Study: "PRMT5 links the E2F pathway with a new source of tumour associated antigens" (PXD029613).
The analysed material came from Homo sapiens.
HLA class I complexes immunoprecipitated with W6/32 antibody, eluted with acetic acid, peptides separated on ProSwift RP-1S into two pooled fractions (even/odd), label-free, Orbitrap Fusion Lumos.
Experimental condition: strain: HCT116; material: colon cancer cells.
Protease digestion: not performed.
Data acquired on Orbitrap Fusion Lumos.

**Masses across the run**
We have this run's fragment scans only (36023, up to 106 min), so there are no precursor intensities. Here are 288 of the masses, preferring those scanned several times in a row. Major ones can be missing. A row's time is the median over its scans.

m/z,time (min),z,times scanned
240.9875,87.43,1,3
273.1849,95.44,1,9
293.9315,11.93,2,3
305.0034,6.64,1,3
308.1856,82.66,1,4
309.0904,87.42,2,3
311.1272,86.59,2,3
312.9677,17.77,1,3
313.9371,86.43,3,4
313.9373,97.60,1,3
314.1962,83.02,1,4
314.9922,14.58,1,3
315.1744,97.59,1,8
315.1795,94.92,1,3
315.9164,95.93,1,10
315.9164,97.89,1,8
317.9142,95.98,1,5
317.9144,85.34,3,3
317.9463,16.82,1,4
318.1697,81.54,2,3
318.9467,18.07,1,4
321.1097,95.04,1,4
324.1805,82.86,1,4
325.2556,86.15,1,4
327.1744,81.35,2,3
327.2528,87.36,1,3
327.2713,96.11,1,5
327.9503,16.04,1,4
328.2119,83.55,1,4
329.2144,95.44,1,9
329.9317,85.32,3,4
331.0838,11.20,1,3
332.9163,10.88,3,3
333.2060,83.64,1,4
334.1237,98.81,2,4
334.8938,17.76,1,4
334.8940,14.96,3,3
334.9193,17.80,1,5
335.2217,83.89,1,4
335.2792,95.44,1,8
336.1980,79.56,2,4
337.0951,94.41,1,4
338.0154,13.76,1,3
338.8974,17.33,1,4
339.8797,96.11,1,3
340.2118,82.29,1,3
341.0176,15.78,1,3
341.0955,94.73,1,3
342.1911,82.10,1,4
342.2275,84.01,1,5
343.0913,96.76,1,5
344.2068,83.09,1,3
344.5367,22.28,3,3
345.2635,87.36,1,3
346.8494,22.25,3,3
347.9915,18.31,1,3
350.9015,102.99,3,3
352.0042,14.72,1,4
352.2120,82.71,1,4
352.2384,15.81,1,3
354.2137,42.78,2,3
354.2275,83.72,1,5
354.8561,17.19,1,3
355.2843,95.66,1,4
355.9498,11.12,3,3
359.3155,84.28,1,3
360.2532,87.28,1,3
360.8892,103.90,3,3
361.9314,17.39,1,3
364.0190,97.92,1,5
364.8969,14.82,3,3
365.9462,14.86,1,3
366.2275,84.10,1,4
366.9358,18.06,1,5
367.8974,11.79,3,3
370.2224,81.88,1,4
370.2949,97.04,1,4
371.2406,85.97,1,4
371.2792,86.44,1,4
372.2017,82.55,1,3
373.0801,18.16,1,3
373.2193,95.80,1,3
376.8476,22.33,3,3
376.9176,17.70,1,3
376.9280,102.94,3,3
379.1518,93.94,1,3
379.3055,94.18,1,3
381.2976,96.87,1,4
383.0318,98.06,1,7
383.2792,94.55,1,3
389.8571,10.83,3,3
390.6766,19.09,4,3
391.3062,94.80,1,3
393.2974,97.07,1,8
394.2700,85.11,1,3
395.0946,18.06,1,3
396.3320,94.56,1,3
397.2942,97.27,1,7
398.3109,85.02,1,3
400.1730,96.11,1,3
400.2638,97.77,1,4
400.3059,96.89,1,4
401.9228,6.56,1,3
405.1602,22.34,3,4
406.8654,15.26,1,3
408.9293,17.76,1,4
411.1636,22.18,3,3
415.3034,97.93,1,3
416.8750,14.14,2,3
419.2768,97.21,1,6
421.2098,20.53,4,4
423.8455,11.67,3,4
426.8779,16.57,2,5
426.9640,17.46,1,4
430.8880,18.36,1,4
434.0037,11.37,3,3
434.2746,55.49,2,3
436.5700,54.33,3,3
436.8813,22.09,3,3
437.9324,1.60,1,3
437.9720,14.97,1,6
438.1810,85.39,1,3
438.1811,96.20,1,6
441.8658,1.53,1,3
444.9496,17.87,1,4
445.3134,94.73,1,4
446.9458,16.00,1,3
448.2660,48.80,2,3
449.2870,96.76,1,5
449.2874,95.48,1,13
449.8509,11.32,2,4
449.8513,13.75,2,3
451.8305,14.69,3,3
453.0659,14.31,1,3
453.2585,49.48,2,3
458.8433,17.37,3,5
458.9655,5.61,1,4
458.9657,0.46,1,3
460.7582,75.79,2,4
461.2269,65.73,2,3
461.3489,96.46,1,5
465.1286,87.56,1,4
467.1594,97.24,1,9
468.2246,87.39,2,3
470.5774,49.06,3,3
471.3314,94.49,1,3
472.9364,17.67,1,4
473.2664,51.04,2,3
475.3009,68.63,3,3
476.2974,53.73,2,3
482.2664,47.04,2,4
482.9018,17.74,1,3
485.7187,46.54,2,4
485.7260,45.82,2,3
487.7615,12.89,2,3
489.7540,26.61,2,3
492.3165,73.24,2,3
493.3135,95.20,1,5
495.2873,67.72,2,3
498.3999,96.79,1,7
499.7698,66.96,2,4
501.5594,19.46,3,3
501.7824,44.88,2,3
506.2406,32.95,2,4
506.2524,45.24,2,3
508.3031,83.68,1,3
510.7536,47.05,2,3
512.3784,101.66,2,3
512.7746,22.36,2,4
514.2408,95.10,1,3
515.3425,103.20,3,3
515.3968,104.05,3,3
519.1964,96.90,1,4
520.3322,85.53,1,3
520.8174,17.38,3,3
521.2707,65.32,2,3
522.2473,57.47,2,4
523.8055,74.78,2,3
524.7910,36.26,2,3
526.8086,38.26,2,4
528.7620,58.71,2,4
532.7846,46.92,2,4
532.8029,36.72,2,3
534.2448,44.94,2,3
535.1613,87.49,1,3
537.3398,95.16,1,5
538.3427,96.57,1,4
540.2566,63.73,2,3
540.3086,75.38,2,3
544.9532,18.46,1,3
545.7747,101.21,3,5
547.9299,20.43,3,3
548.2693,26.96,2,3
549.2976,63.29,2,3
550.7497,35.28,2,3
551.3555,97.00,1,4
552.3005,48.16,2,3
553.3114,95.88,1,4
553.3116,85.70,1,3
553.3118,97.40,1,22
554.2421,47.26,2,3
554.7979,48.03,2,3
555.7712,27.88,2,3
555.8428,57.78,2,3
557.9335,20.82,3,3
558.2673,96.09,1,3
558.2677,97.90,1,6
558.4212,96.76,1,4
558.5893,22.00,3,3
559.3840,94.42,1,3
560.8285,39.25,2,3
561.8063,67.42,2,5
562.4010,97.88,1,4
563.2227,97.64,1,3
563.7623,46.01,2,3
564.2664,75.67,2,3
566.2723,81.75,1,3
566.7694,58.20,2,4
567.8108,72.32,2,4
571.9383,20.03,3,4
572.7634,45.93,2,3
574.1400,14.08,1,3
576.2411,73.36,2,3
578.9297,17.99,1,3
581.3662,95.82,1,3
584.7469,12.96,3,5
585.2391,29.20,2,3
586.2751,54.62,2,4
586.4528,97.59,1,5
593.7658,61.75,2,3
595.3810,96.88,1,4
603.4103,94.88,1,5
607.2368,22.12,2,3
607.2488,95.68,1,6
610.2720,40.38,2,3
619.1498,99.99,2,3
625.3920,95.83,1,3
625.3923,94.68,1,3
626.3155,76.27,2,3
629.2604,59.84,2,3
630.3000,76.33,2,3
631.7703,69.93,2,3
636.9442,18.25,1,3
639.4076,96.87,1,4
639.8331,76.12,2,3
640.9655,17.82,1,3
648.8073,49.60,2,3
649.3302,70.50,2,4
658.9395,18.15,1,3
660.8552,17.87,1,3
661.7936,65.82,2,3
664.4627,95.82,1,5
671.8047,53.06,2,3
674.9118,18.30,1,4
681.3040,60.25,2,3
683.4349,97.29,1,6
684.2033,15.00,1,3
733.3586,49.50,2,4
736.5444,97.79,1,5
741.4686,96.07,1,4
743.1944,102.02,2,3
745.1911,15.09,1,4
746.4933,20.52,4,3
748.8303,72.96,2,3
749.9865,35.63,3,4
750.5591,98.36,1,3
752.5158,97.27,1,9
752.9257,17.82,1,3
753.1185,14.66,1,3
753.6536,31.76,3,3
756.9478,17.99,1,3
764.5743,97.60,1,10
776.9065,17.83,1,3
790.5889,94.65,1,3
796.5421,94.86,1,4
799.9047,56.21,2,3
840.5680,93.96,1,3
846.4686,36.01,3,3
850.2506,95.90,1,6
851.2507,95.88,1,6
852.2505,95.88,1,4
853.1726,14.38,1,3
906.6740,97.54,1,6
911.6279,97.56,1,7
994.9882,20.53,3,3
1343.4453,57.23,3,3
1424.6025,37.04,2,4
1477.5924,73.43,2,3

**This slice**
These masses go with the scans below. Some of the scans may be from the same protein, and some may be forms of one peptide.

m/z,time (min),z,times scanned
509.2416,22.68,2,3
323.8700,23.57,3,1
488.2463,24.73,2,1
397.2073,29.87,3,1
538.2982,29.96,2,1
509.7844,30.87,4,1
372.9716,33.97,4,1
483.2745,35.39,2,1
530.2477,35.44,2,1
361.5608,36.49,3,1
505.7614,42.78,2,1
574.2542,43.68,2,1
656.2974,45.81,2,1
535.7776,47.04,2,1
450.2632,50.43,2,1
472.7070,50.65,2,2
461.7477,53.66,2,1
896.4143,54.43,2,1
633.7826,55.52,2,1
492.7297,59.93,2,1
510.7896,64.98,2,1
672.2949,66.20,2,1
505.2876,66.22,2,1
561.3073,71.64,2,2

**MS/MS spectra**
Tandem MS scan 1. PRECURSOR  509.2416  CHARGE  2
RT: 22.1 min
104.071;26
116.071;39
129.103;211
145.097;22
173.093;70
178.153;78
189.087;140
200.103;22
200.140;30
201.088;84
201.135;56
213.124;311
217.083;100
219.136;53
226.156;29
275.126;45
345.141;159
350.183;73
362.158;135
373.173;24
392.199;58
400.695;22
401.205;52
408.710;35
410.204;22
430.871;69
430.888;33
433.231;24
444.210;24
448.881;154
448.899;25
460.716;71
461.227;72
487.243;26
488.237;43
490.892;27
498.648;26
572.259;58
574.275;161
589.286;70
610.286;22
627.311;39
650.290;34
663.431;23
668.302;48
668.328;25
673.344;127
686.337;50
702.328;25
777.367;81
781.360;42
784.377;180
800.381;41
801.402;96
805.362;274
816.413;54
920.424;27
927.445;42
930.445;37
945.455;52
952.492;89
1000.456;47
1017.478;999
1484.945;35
Call: SEQVSHHPP [99%]
Protein: Oxysterol-binding protein-related protein 3 (OSBPL3, Q9H4L5) (or a close relative)
Peak labels: 116.071 y1 | 189.087 a2 | 213.124 y2 | 217.083 b2 | 345.141 b3 | 350.183 y3 | 362.158 internal-SHH | 392.199 y7-H2O(2+) | 401.205 y7(2+) | 444.210 b4 | 461.227 internal-VSHH | 487.243 y4 | 574.275 y5 | 650.290 b6-H2O | 668.302 b6 | 673.344 y6 | 777.367 a7 | 784.377 y7-NH3 | 801.402 y7 | 805.362 b7 | 930.445 y8 | 1017.478 p

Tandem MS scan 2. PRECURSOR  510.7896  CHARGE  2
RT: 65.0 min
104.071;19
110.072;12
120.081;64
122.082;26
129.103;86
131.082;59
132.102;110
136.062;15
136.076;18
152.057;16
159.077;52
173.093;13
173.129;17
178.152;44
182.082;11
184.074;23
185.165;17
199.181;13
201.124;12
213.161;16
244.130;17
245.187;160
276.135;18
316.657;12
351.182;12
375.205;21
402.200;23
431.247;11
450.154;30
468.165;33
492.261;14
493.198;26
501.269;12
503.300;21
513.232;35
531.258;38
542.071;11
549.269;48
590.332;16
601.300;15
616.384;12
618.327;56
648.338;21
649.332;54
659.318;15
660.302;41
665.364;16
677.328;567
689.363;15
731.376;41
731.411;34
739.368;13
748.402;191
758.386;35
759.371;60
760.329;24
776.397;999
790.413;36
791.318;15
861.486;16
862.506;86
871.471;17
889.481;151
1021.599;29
Call: SADKFQVLL [99%]
Protein: COMM domain-containing protein 4 (COMMD4, Q9H0A8)
Peak labels: 120.081 Imm-F | 131.082 a2 | 132.102 y1 | 159.077 b2 | 185.165 internal-VL-CO | 213.161 internal-VL | 244.130 internal-DK | 245.187 y2 | 276.135 internal-FQ | 375.205 internal-FQV | 402.200 b4 | 503.300 internal-KFQV | 531.258 b5-H2O | 549.269 b5 | 649.332 a6 | 659.318 b6-H2O | 660.302 b6-NH3 | 677.328 b6 | 748.402 a7 | 758.386 b7-H2O | 759.371 b7-NH3 | 776.397 b7 | 861.486 a8 | 862.506 y7 | 871.471 b8-H2O | 889.481 b8

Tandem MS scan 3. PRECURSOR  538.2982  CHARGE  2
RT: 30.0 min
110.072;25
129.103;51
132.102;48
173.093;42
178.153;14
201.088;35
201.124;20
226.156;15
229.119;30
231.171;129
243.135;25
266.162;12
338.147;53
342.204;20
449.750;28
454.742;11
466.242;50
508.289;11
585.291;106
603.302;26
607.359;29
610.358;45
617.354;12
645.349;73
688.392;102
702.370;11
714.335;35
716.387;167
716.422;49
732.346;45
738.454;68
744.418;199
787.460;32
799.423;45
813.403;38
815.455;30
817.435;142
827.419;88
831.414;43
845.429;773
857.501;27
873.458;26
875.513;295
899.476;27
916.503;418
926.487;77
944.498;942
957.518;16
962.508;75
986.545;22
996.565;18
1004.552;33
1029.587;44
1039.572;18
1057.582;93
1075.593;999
Call: AEHKHIEVI [99%]
Protein: Histone-lysine N-methyltransferase EHMT2 (EHMT2, Q96KQ7)
Peak labels: 110.072 Imm-H | 132.102 y1 | 173.093 a2 | 201.088 b2 | 201.124 internal-EV-CO | 229.119 internal-EV | 231.171 y2 | 243.135 internal-IE | 266.162 internal-HK | 338.147 b3 | 342.204 y3-H2O | 466.242 b4 | 508.289 internal-KHIE | 585.291 b5-H2O | 603.302 b5 | 610.358 y5 | 688.392 a6 | 716.387 b6 | 738.454 y6 | 817.435 a7 | 827.419 b7-H2O | 845.429 b7 | 857.501 y7-H2O | 875.513 y7 | 916.503 a8 | 926.487 b8-H2O | 944.498 b8 | 986.545 y8-H2O | 1004.552 y8 | 1075.593 p

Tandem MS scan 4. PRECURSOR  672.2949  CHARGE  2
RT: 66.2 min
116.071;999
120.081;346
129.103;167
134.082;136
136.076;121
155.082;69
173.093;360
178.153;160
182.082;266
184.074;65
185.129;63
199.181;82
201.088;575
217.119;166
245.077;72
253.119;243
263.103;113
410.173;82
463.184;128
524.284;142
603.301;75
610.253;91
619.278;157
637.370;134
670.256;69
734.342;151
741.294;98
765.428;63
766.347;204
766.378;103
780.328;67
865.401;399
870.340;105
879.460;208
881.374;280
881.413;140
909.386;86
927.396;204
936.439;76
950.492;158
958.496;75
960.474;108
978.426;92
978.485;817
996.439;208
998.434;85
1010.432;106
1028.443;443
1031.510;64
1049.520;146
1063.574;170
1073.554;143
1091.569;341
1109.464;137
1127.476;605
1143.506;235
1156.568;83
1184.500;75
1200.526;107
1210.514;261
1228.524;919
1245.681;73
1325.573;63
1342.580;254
Call: AEFDFMEKETP [99%]
Protein: Protein C-mannosyl-transferase DPY19L1 (DPY19L1, Q2PZI1)
Peak labels: 116.071 y1 | 120.081 Imm-F | 173.093 a2 | 201.088 b2 | 217.119 y2 | 263.103 internal-FD | 410.173 internal-FDF | 463.184 b4 | 603.301 y5 | 610.253 b5 | 734.342 y6 | 741.294 b6 | 870.340 b7 | 881.413 y7 | 978.426 y8-H2O | 996.439 y8 | 998.434 b8 | 1109.464 b9-H2O | 1127.476 b9 | 1143.506 y9 | 1200.526 a10 | 1210.514 b10-H2O | 1228.524 b10

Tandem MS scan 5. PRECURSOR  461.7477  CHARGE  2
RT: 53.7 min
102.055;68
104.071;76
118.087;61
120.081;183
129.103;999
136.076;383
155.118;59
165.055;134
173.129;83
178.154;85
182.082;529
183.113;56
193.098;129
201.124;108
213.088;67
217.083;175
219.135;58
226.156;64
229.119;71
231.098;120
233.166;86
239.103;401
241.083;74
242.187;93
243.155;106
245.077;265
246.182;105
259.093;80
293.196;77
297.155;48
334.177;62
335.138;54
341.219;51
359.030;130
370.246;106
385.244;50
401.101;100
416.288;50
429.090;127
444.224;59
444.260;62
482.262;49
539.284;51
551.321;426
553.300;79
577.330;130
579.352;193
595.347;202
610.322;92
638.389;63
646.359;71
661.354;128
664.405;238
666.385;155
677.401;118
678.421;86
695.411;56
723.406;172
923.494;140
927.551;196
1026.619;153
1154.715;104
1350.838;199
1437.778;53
Call: DEVYAVKV [90%]
Protein: Protein kinase C epsilon type (PRKCE, Q02156)
Peak labels: 102.055 Imm-E | 118.087 y1 | 136.076 Imm-Y | 217.083 a2 | 245.077 b2 | 246.182 y2 | 416.288 y4 | 579.352 y5 | 678.421 y6

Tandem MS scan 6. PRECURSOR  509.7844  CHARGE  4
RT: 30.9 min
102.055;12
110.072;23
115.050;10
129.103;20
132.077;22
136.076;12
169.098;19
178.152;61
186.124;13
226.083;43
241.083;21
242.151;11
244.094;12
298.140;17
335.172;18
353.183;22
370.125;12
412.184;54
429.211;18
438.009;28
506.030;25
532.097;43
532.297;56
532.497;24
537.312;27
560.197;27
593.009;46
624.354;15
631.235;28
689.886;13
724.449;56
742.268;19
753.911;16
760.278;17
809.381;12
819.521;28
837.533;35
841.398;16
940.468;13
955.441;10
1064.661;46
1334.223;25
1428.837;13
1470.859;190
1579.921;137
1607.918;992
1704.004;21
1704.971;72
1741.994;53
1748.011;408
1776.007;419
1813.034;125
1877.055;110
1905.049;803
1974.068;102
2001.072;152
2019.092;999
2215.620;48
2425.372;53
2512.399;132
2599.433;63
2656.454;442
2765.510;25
Call: IQRTPKIQVYSRHPAEN-[-0.9840] [99%]
Protein: Beta-2-microglobulin (B2M, P61769)
Peak labels: 102.055 Imm-E | 110.072 Imm-H | 115.050 y1-NH3 | 132.077 y1 | 136.076 Imm-Y | 169.098 internal-PA | 242.151 b2 | 244.094 y2-NH3 | 298.140 internal-PAE | 412.184 y4-NH3 | 429.211 y4 | 724.449 b6 | 819.521 b7-H2O | 837.533 b7 | 955.441 y8-NH3 | 1064.661 b9 | 1470.859 b12 | 1579.921 a13 | 1607.918 b13 | 1704.971 b14 | 1748.011 a15 | 1776.007 b15 | 1877.055 a16 | 1905.049 b16

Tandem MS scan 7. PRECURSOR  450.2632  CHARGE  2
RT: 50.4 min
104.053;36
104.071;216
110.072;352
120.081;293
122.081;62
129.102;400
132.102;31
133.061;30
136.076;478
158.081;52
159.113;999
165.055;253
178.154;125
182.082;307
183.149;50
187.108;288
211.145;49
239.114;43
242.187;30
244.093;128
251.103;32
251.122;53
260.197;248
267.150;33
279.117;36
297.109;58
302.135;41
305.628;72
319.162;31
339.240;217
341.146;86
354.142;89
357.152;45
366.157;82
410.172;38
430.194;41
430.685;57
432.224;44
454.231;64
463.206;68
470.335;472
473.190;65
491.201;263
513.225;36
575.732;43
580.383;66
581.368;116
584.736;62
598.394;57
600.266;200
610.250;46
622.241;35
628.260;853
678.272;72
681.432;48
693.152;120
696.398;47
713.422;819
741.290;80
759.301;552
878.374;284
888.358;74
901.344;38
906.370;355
Call: SVDQPLKI [99%]
Protein: F-actin-capping protein subunit beta (CAPZB, P47756)
Peak labels: 132.102 y1 | 159.113 a2 | 187.108 b2 | 242.187 y2-H2O | 260.197 y2 | 302.135 b3 | 339.240 internal-PLK | 341.146 internal-DQP | 430.194 b4 | 454.231 internal-DQPL | 470.335 y4 | 581.368 y5-NH3 | 598.394 y5 | 696.398 y6-NH3 | 713.422 y6

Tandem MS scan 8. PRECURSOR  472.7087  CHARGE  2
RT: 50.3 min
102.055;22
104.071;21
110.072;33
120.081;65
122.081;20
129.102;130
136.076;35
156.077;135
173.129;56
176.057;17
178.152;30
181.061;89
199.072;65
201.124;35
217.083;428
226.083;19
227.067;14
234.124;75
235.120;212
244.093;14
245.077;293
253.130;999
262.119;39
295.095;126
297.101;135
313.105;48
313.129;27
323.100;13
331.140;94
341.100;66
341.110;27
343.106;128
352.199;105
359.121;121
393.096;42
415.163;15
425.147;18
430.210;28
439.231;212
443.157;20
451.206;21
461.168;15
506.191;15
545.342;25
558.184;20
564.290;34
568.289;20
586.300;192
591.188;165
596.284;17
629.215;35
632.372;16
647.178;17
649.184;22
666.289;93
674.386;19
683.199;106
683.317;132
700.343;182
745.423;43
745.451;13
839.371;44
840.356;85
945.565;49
Call: DENFSVPH [99%]
Protein: Probable inactive peptidyl-prolyl cis-trans isomerase-like 6 (PPIL6, Q8IXY8)
Peak labels: 102.055 Imm-E | 110.072 Imm-H | 120.081 Imm-F | 156.077 y1 | 217.083 a2 | 226.083 internal-EN-H2O | 227.067 b2-H2O | 234.124 internal-NF-CO | 235.120 y2-H2O | 244.093 internal-EN | 245.077 b2 | 253.130 y2 | 262.119 internal-NF | 341.110 b3-H2O | 352.199 y3 | 359.121 b3 | 439.231 y4 | 506.191 b4 | 568.289 y5-H2O | 586.300 y5 | 683.317 y6-NH3 | 700.343 y6

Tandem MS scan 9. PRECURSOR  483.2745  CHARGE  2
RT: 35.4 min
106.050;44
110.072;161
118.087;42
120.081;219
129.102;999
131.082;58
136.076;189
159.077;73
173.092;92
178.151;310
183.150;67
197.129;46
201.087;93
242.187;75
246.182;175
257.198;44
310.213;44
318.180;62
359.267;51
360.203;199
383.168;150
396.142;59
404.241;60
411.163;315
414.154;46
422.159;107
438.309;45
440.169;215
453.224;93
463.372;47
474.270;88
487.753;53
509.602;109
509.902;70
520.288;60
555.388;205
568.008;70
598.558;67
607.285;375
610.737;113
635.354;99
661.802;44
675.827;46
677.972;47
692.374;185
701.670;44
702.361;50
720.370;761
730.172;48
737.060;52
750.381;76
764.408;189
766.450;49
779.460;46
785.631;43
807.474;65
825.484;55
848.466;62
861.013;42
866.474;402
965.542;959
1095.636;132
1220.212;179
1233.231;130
Call: SADHPVIKV [99%]
Protein: Ubiquitin-protein ligase E3C (UBE3C, Q15386)
Peak labels: 110.072 Imm-H | 118.087 y1 | 131.082 a2 | 159.077 b2 | 246.182 y2 | 310.213 internal-PVI | 359.267 y3 | 383.168 a4 | 404.241 y7(2+) | 411.163 b4 | 438.309 internal-PVIK | 474.270 p-H2O(2+) | 555.388 y5 | 607.285 b6 | 692.374 a7 | 702.361 b7-H2O | 720.370 b7 | 807.474 y7 | 848.466 b8 | 965.542 p

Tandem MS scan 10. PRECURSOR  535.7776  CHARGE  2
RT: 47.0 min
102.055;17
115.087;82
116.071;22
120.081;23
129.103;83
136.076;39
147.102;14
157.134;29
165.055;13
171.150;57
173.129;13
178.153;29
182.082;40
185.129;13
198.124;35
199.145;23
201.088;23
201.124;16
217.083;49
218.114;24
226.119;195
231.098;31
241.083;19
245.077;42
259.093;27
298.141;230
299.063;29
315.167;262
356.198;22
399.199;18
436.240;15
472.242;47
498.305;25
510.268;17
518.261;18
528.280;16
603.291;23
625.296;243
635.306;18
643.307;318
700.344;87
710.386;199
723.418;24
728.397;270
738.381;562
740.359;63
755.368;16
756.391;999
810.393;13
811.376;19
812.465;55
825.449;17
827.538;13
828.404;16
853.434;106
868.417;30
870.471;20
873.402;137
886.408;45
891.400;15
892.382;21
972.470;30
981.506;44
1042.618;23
Call: EELRDIPQA [99%]
Protein: Disheveled-associated activator of morphogenesis 1 (DAAM1, Q9Y4D1)
Peak labels: 102.055 a1 | 198.124 internal-PQ-CO | 201.088 y2-NH3 | 218.114 y2 | 226.119 internal-PQ | 231.098 a2 | 241.083 b2-H2O | 259.093 b2 | 298.141 y3-NH3 | 315.167 y3 | 498.305 internal-LRDI | 510.268 b4-H2O | 528.280 b4 | 625.296 b5-H2O | 643.307 b5 | 728.397 a6 | 738.381 b6-H2O | 756.391 b6 | 812.465 y7 | 981.506 b8
Another precursor seems to contribute: DEQPHIGNY (2+), giving 182.082 y1 | 245.077 b2 | 603.291 y5 | 700.344 y6 | 828.404 y7 | 891.400 b8

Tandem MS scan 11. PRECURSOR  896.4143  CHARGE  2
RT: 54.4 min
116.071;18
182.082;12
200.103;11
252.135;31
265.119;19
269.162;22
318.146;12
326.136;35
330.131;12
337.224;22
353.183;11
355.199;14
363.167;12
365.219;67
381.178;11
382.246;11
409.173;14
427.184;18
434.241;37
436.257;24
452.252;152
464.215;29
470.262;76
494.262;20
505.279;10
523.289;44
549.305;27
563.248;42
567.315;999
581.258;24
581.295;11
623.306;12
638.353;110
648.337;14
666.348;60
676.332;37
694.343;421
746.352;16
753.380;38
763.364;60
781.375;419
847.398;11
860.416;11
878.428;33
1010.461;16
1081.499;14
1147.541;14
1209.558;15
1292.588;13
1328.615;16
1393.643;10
Call: YTAQPTQGYAQTTQAY [90%]
Protein: RNA-binding protein EWS (EWSR1, Q01844)
Peak labels: 182.082 y1 | 265.119 b2 | 318.146 b3-H2O | 363.167 y3-H2O | 381.178 y3 | 464.215 b4 | 847.398 b8 | 1010.461 b9 | 1081.499 b10 | 1209.558 b11 | 1292.588 b12-H2O | 1328.615 y12 | 1393.643 b13-H2O

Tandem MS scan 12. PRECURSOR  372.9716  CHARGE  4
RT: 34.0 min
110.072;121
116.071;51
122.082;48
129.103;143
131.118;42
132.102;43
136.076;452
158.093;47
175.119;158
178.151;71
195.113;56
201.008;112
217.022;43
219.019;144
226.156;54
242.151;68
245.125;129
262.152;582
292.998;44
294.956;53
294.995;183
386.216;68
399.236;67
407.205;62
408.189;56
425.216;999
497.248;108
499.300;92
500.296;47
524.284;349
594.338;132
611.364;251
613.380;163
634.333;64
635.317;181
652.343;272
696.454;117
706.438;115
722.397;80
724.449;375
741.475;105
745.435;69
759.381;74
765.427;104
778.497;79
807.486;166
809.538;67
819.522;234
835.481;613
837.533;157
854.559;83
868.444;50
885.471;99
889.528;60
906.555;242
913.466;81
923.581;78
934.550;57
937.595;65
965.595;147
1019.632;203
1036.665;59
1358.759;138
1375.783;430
Against scan 6, the neutral mass is about 547.25 Da lighter. Recurring here: that scan's b2, b6 and b7.
Call: IQRTPKIQVYSR [99%]
Protein: Beta-2-microglobulin (B2M, P61769)
Peak labels: 136.076 Imm-Y | 158.093 y1-NH3 | 175.119 y1 | 226.156 internal-PK | 242.151 b2 | 245.125 y2-NH3 | 262.152 y2 | 386.216 internal-QRT | 407.205 y3-H2O | 408.189 y3-NH3 | 425.216 y3 | 499.300 b4 | 524.284 y4 | 634.333 y5-H2O | 635.317 y5-NH3 | 652.343 y5 | 696.454 a6 | 706.438 b6-H2O | 724.449 b6 | 765.427 y6 | 809.538 a7 | 819.522 b7-H2O | 837.533 b7 | 937.595 a8 | 965.595 b8 | 1358.759 y11-NH3 | 1375.783 y11

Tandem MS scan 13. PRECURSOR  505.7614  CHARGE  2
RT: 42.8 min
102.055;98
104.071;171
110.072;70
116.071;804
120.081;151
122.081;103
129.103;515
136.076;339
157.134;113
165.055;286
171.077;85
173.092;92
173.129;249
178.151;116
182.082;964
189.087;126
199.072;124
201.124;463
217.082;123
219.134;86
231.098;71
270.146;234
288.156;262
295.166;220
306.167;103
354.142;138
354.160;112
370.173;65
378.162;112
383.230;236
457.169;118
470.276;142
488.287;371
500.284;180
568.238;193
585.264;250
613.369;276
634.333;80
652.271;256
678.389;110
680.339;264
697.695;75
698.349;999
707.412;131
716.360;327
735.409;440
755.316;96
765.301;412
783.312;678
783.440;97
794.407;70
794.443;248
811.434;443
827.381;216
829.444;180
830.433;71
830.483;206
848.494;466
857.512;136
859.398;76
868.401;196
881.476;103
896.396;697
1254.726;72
Call: ESSGNKLLY [99%]
Protein: E3 ubiquitin-protein ligase RBBP6 (RBBP6, Q7Z6E9)
Peak labels: 102.055 a1 | 136.076 Imm-Y | 182.082 y1 | 189.087 a2 | 199.072 b2-H2O | 217.082 b2 | 295.166 y2 | 457.169 b5-H2O | 585.264 b6-H2O | 698.349 b7-H2O | 707.412 y6 | 716.360 b7 | 794.443 y7 | 811.434 b8-H2O | 829.444 b8 | 881.476 y8

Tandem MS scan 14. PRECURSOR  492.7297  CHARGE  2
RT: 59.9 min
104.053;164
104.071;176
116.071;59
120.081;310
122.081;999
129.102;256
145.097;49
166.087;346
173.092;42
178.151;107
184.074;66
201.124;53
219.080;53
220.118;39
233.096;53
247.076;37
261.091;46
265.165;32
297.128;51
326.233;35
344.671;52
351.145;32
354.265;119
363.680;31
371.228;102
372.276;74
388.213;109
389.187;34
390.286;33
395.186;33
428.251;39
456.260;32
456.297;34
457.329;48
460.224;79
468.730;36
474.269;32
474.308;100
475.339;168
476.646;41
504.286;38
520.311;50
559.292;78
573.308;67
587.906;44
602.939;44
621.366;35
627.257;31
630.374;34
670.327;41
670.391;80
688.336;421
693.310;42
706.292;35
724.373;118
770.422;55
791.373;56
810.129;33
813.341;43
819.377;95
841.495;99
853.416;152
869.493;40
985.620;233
Call: MEKAIDMF [99%]
Protein: Mitochondrial import receptor subunit TOM70 (TOMM70, O94826)
Peak labels: 104.053 Imm-M | 120.081 Imm-F | 166.087 y1 | 233.096 a2 | 261.091 b2 | 297.128 y2 | 344.671 b6(2+) | 389.187 b3 | 428.251 internal-KAID | 460.224 b4 | 573.308 b5 | 670.327 b6-H2O | 688.336 b6 | 724.373 y6 | 819.377 b7 | 853.416 y7

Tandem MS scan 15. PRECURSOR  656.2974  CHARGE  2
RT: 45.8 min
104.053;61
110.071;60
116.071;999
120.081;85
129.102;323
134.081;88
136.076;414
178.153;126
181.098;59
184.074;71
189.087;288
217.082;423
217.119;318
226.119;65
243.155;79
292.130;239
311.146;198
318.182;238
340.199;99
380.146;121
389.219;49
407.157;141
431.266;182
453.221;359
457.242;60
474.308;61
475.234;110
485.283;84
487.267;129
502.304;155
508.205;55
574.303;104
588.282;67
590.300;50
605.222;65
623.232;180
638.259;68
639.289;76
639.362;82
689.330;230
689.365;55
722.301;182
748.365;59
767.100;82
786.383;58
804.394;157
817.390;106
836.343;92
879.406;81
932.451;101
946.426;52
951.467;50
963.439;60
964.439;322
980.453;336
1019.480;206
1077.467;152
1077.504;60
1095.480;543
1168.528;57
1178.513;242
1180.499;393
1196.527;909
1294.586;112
Call: SEYQDVNKMTP [99%]
Protein: Rho GTPase-activating protein 44 (ARHGAP44, Q17R89)
Peak labels: 104.053 Imm-M | 116.071 y1 | 136.076 Imm-Y | 189.087 a2 | 217.082 b2 | 217.119 y2 | 292.130 internal-YQ | 380.146 b3 | 407.157 internal-YQD | 457.242 internal-DVNK | 475.234 internal-NKMT | 508.205 b4 | 590.300 y5 | 605.222 b5-H2O | 623.232 b5 | 689.365 y6 | 722.301 b6 | 786.383 y7-H2O | 804.394 y7 | 836.343 b7 | 932.451 y8 | 946.426 b8-H2O | 964.439 b8 | 1077.467 b9-H2O | 1077.504 y9-H2O | 1095.480 b9 | 1168.528 a10 | 1178.513 b10-H2O | 1196.527 b10

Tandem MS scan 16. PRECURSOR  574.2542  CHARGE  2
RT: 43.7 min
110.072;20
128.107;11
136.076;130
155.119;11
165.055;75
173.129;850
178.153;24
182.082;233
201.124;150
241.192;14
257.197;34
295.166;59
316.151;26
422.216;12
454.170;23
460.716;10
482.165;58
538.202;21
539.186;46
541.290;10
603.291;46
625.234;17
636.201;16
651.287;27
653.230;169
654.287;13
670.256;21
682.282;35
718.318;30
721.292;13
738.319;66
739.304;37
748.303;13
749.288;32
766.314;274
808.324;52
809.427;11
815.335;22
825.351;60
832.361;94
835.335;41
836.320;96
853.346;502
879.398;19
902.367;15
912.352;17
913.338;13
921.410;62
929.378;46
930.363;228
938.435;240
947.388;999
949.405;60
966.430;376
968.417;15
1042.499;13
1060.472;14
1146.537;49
Call: SIDNDHGNLY [99%]
Protein: Ral guanine nucleotide dissociation stimulator-like 3 (RGL3, Q3MIN7)
Peak labels: 110.072 Imm-H | 136.076 Imm-Y | 173.129 a2 | 182.082 y1 | 201.124 b2 | 295.166 y2 | 316.151 b3 | 422.216 internal-HGNL | 482.165 internal-DNDH | 603.291 y5 | 654.287 a6 | 682.282 b6 | 718.318 y6 | 721.292 b7-H2O | 739.304 b7 | 815.335 y7-NH3 | 825.351 a8 | 832.361 y7 | 835.335 b8-H2O | 836.320 b8-NH3 | 853.346 b8 | 929.378 y8-H2O | 930.363 y8-NH3 | 938.435 a9 | 947.388 y8 | 949.405 b9-NH3 | 966.430 b9 | 1060.472 y9

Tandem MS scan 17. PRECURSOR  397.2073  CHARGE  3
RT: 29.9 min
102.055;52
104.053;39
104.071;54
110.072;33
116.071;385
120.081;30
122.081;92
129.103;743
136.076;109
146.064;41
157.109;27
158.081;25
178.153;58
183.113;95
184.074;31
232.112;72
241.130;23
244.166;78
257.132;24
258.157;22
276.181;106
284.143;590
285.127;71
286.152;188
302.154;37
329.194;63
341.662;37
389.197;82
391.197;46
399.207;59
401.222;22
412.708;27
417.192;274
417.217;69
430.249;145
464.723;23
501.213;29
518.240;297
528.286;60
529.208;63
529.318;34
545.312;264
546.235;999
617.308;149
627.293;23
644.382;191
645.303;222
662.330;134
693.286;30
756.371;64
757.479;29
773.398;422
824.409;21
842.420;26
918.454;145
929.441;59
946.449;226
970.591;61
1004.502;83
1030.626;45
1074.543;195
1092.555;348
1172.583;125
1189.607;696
Call: unidentified

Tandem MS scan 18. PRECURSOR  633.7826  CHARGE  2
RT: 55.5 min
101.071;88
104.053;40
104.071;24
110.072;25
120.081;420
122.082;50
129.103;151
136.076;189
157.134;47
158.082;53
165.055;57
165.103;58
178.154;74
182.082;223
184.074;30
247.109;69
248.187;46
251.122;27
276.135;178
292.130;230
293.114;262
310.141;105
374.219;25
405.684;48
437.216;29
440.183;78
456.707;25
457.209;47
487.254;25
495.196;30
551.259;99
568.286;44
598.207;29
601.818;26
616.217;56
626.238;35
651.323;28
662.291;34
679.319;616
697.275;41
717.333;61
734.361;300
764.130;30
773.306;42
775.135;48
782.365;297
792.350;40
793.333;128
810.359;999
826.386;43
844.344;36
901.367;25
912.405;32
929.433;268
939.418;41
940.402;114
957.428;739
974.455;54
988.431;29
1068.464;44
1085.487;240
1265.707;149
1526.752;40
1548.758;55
Call: AIDHNQMFQY [99%]
Protein: Endoplasmic reticulum-Golgi intermediate compartment protein 2 (ERGIC2, Q96RQ1)
Peak labels: 101.071 Imm-Q | 104.053 Imm-M | 110.072 Imm-H | 120.081 Imm-F | 136.076 Imm-Y | 157.134 a2 | 182.082 y1 | 276.135 b5(2+) | 292.130 y2-H2O | 293.114 y2-NH3 | 310.141 y2 | 405.684 b7(2+) | 437.216 b4 | 440.183 y3-NH3 | 457.209 y3 | 495.196 internal-DHNQ | 551.259 b5 | 651.323 a6 | 662.291 b6-NH3 | 679.319 b6 | 782.365 a7 | 792.350 b7-H2O | 793.333 b7-NH3 | 810.359 b7 | 929.433 a8 | 939.418 b8-H2O | 940.402 b8-NH3 | 957.428 b8 | 1068.464 b9-NH3 | 1085.487 b9

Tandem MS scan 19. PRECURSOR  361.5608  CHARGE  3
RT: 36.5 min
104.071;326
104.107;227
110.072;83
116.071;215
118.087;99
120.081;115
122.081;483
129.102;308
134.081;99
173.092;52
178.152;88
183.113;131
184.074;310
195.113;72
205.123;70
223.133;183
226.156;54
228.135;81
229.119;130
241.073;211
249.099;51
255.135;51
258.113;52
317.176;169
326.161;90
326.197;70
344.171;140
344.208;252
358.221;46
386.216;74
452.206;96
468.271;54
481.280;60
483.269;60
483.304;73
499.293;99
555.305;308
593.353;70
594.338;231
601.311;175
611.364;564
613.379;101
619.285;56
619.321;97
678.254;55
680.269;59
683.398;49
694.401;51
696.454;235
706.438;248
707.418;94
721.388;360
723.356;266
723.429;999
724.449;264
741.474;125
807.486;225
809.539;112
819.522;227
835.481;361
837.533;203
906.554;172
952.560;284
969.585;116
Against scan 12, this peptide measures about 406.20 Da lighter. The peaks in common include scan 12's b6 and b7. Shifted by that mass: that scan's y4 to 118.087 (y1 here), y11 to 969.585 (y8 here).
Call: IQRTPKIQV [99%]
Protein: Beta-2-microglobulin (B2M, P61769)
Peak labels: 118.087 y1 | 228.135 y2-H2O | 229.119 y2-NH3 | 483.304 b8(2+) | 696.454 a6 | 706.438 b6-H2O | 707.418 b6-NH3 | 724.449 b6 | 809.539 a7 | 819.522 b7-H2O | 837.533 b7 | 952.560 y8-NH3 | 969.585 y8

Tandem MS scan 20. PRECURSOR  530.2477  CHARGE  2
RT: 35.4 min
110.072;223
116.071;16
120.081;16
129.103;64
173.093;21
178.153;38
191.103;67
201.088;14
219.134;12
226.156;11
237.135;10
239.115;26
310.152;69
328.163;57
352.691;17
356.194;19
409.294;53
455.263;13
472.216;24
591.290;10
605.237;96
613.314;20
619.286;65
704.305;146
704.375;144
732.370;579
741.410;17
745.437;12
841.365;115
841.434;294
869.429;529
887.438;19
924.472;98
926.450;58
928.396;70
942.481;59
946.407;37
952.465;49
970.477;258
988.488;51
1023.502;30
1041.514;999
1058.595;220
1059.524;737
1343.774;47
Call: RMSDDVHSL [85%]
Protein: Histone-lysine N-methyltransferase EHMT2 (EHMT2, Q96KQ7)
Peak labels: 110.072 Imm-H | 219.134 y2 | 356.194 y3 | 455.263 y4 | 605.237 b5 | 704.305 b6 | 841.365 b7 | 928.396 b8
Another precursor seems to contribute: AERDFIHTA (2+), giving 191.103 y2 | 201.088 b2 | 328.163 y3 | 472.216 b4 | 619.286 b5 | 732.370 b6 | 869.429 b7 | 970.477 b8 | 988.488 y8

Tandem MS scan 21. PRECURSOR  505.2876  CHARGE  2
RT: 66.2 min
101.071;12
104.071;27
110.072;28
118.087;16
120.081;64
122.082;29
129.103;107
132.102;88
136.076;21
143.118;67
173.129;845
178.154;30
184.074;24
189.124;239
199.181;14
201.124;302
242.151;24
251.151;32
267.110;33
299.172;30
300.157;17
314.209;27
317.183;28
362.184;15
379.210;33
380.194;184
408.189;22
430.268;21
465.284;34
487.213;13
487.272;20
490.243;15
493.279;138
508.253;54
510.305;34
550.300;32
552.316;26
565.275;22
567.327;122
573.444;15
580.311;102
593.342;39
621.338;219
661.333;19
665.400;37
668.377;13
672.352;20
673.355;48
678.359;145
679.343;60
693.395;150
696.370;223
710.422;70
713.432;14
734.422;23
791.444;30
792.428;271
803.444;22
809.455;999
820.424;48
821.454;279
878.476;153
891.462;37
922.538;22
Call: SLIEHLQGL [99%]
Protein: Cation channel sperm-associated protein 2 (CATSPER2, Q96P56)
Peak labels: 101.071 Imm-Q | 110.072 Imm-H | 132.102 y1 | 173.129 a2 | 189.124 y2 | 201.124 b2 | 242.151 internal-LQ | 251.151 internal-HL | 267.110 internal-EH | 299.172 y3-H2O | 300.157 y3-NH3 | 314.209 b3 | 317.183 y3 | 362.184 internal-IEH-H2O | 379.210 internal-HLQ | 380.194 internal-IEH | 430.268 y4 | 493.279 internal-LIEH | 508.253 internal-EHLQ | 550.300 y5-NH3 | 552.316 a5 | 567.327 y5 | 580.311 b5 | 665.400 a6 | 678.359 y6-H2O | 679.343 y6-NH3 | 693.395 b6 | 696.370 y6 | 791.444 y7-H2O | 792.428 y7-NH3 | 803.444 b7-H2O | 809.455 y7 | 821.454 b7 | 878.476 b8 | 922.538 y8

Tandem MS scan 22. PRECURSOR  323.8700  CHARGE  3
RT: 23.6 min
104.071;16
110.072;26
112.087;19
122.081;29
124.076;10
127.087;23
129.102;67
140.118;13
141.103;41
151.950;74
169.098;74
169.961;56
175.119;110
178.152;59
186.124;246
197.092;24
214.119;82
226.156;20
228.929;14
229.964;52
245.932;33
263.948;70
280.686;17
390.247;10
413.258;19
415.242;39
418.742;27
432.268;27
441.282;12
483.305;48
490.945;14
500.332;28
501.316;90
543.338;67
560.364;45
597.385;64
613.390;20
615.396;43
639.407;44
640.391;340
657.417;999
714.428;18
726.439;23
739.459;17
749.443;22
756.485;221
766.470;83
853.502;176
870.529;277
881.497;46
Call: VNVPKTRR [99%]
Protein: Large ribosomal subunit protein eL42 (RPL36A, P83881) (or a close relative)
Peak labels: 112.087 Imm-R-NH3 | 175.119 y1 | 186.124 a2 | 197.092 b2-NH3 | 214.119 b2 | 226.156 internal-PK | 280.686 y4(2+) | 415.242 y3-NH3 | 432.268 y3 | 483.305 internal-PKTR | 543.338 y4-NH3 | 560.364 y4 | 639.407 y5-H2O | 640.391 y5-NH3 | 657.417 y5 | 739.459 y6-NH3 | 756.485 y6 | 853.502 y7-NH3 | 870.529 y7

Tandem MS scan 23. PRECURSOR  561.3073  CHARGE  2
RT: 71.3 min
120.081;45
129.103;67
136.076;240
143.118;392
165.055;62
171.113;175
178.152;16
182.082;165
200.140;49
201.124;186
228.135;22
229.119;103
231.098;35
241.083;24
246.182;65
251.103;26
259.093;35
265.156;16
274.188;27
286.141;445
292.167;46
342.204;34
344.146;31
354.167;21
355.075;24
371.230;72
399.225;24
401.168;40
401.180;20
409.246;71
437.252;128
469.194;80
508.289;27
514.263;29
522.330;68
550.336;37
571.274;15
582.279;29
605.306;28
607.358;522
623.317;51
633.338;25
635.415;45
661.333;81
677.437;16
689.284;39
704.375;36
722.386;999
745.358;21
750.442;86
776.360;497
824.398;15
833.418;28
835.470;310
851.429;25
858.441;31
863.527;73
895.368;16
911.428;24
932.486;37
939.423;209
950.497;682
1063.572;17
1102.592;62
Call: EELDIIYKV [90%]
Protein: Developmentally-regulated GTP-binding protein 1 (DRG1, Q9Y295)
Peak labels: 136.076 Imm-Y | 231.098 a2 | 241.083 b2-H2O | 246.182 y2 | 259.093 b2 | 354.167 b3-H2O | 409.246 y3 | 469.194 b4-H2O | 522.330 y4 | 582.279 b5-H2O | 635.415 y5 | 750.442 y6 | 863.527 y7
Another precursor seems to contribute: GLDIDGIYRV (2+), giving 171.113 b2 | 274.188 y2 | 286.141 b3 | 399.225 b4 | 437.252 y3 | 550.336 y4 | 571.274 b6 | 607.358 y5 | 722.386 y6 | 835.470 y7 | 950.497 y8

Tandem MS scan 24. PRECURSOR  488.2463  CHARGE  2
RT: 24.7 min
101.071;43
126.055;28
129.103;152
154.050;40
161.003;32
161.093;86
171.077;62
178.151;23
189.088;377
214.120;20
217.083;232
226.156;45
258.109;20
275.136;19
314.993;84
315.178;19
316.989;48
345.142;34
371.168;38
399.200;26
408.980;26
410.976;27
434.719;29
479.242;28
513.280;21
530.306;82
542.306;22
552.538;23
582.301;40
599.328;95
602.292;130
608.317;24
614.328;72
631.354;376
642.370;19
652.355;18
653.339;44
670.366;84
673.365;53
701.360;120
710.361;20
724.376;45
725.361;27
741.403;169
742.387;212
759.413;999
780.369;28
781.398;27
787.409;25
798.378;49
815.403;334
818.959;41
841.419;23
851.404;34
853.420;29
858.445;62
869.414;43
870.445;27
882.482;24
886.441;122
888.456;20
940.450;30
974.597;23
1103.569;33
Call: SEQTRVNAA [99%]
Protein: Large ribosomal subunit protein uL15 (RPL27A, P46776)
Peak labels: 101.071 Imm-Q | 161.093 y2 | 189.088 a2 | 214.120 internal-VN | 217.083 b2 | 258.109 y3-NH3 | 275.136 y3 | 345.142 b3 | 399.200 b7-H2O(2+) | 434.719 b8-H2O(2+) | 479.242 p-H2O(2+) | 513.280 y5-NH3 | 530.306 y5 | 602.292 b5 | 614.328 y6-NH3 | 631.354 y6 | 673.365 a6 | 701.360 b6 | 741.403 y7-H2O | 742.387 y7-NH3 | 759.413 y7 | 787.409 a7 | 798.378 b7-NH3 | 815.403 b7 | 858.445 a8 | 869.414 b8-NH3 | 870.445 y8-H2O | 886.441 b8 | 888.456 y8

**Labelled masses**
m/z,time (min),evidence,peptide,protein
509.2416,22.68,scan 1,SEQVSHHPP,OSBPL3 (or a close relative)
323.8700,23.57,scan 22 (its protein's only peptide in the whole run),VNVPKTRR,RPL36A (or a close relative) (rests on one peptide)
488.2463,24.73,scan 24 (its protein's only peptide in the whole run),SEQTRVNAA,RPL27A (rests on one peptide)
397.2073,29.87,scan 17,unlabelled,-
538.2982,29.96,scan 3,AEHKHIEVI,EHMT2
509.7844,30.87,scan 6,IQRTPKIQVYSRHPAEN-[-0.9840],B2M
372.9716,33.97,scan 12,IQRTPKIQVYSR,B2M
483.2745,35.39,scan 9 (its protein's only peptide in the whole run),SADHPVIKV,UBE3C (rests on one peptide)
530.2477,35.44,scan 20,RMSDDVHSL,EHMT2
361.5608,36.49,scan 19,IQRTPKIQV,B2M
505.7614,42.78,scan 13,ESSGNKLLY,RBBP6
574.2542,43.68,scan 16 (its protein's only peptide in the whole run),SIDNDHGNLY,RGL3 (rests on one peptide)
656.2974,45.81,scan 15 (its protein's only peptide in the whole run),SEYQDVNKMTP,ARHGAP44 (rests on one peptide)
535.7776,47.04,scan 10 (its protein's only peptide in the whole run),EELRDIPQA,DAAM1 (rests on one peptide)
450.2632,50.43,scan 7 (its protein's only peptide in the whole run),SVDQPLKI,CAPZB (rests on one peptide)
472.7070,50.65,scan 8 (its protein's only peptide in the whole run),DENFSVPH,PPIL6 (rests on one peptide)
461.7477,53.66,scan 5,DEVYAVKV,PRKCE
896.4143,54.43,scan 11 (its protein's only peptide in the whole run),YTAQPTQGYAQTTQAY,EWSR1 (rests on one peptide)
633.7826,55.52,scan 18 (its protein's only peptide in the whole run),AIDHNQMFQY,ERGIC2 (rests on one peptide)
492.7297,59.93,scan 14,MEKAIDMF,TOMM70
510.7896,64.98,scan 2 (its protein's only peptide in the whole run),SADKFQVLL,COMMD4 (rests on one peptide)
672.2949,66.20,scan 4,AEFDFMEKETP,DPY19L1
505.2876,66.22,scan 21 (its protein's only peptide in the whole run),SLIEHLQGL,CATSPER2 (rests on one peptide)
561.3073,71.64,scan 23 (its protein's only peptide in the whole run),EELDIIYKV,DRG1 (rests on one peptide)

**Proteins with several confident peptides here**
- Scans 3 and 20: 2 peptides of Histone-lysine N-methyltransferase EHMT2 (EHMT2, Q96KQ7). These scans cover residues 209-217 and 793-801 of its 1210 residues.
- Scans 6, 12 and 19: 3 peptides of Beta-2-microglobulin (B2M, P61769). These scans cover residues 21-37 of its 119 residues.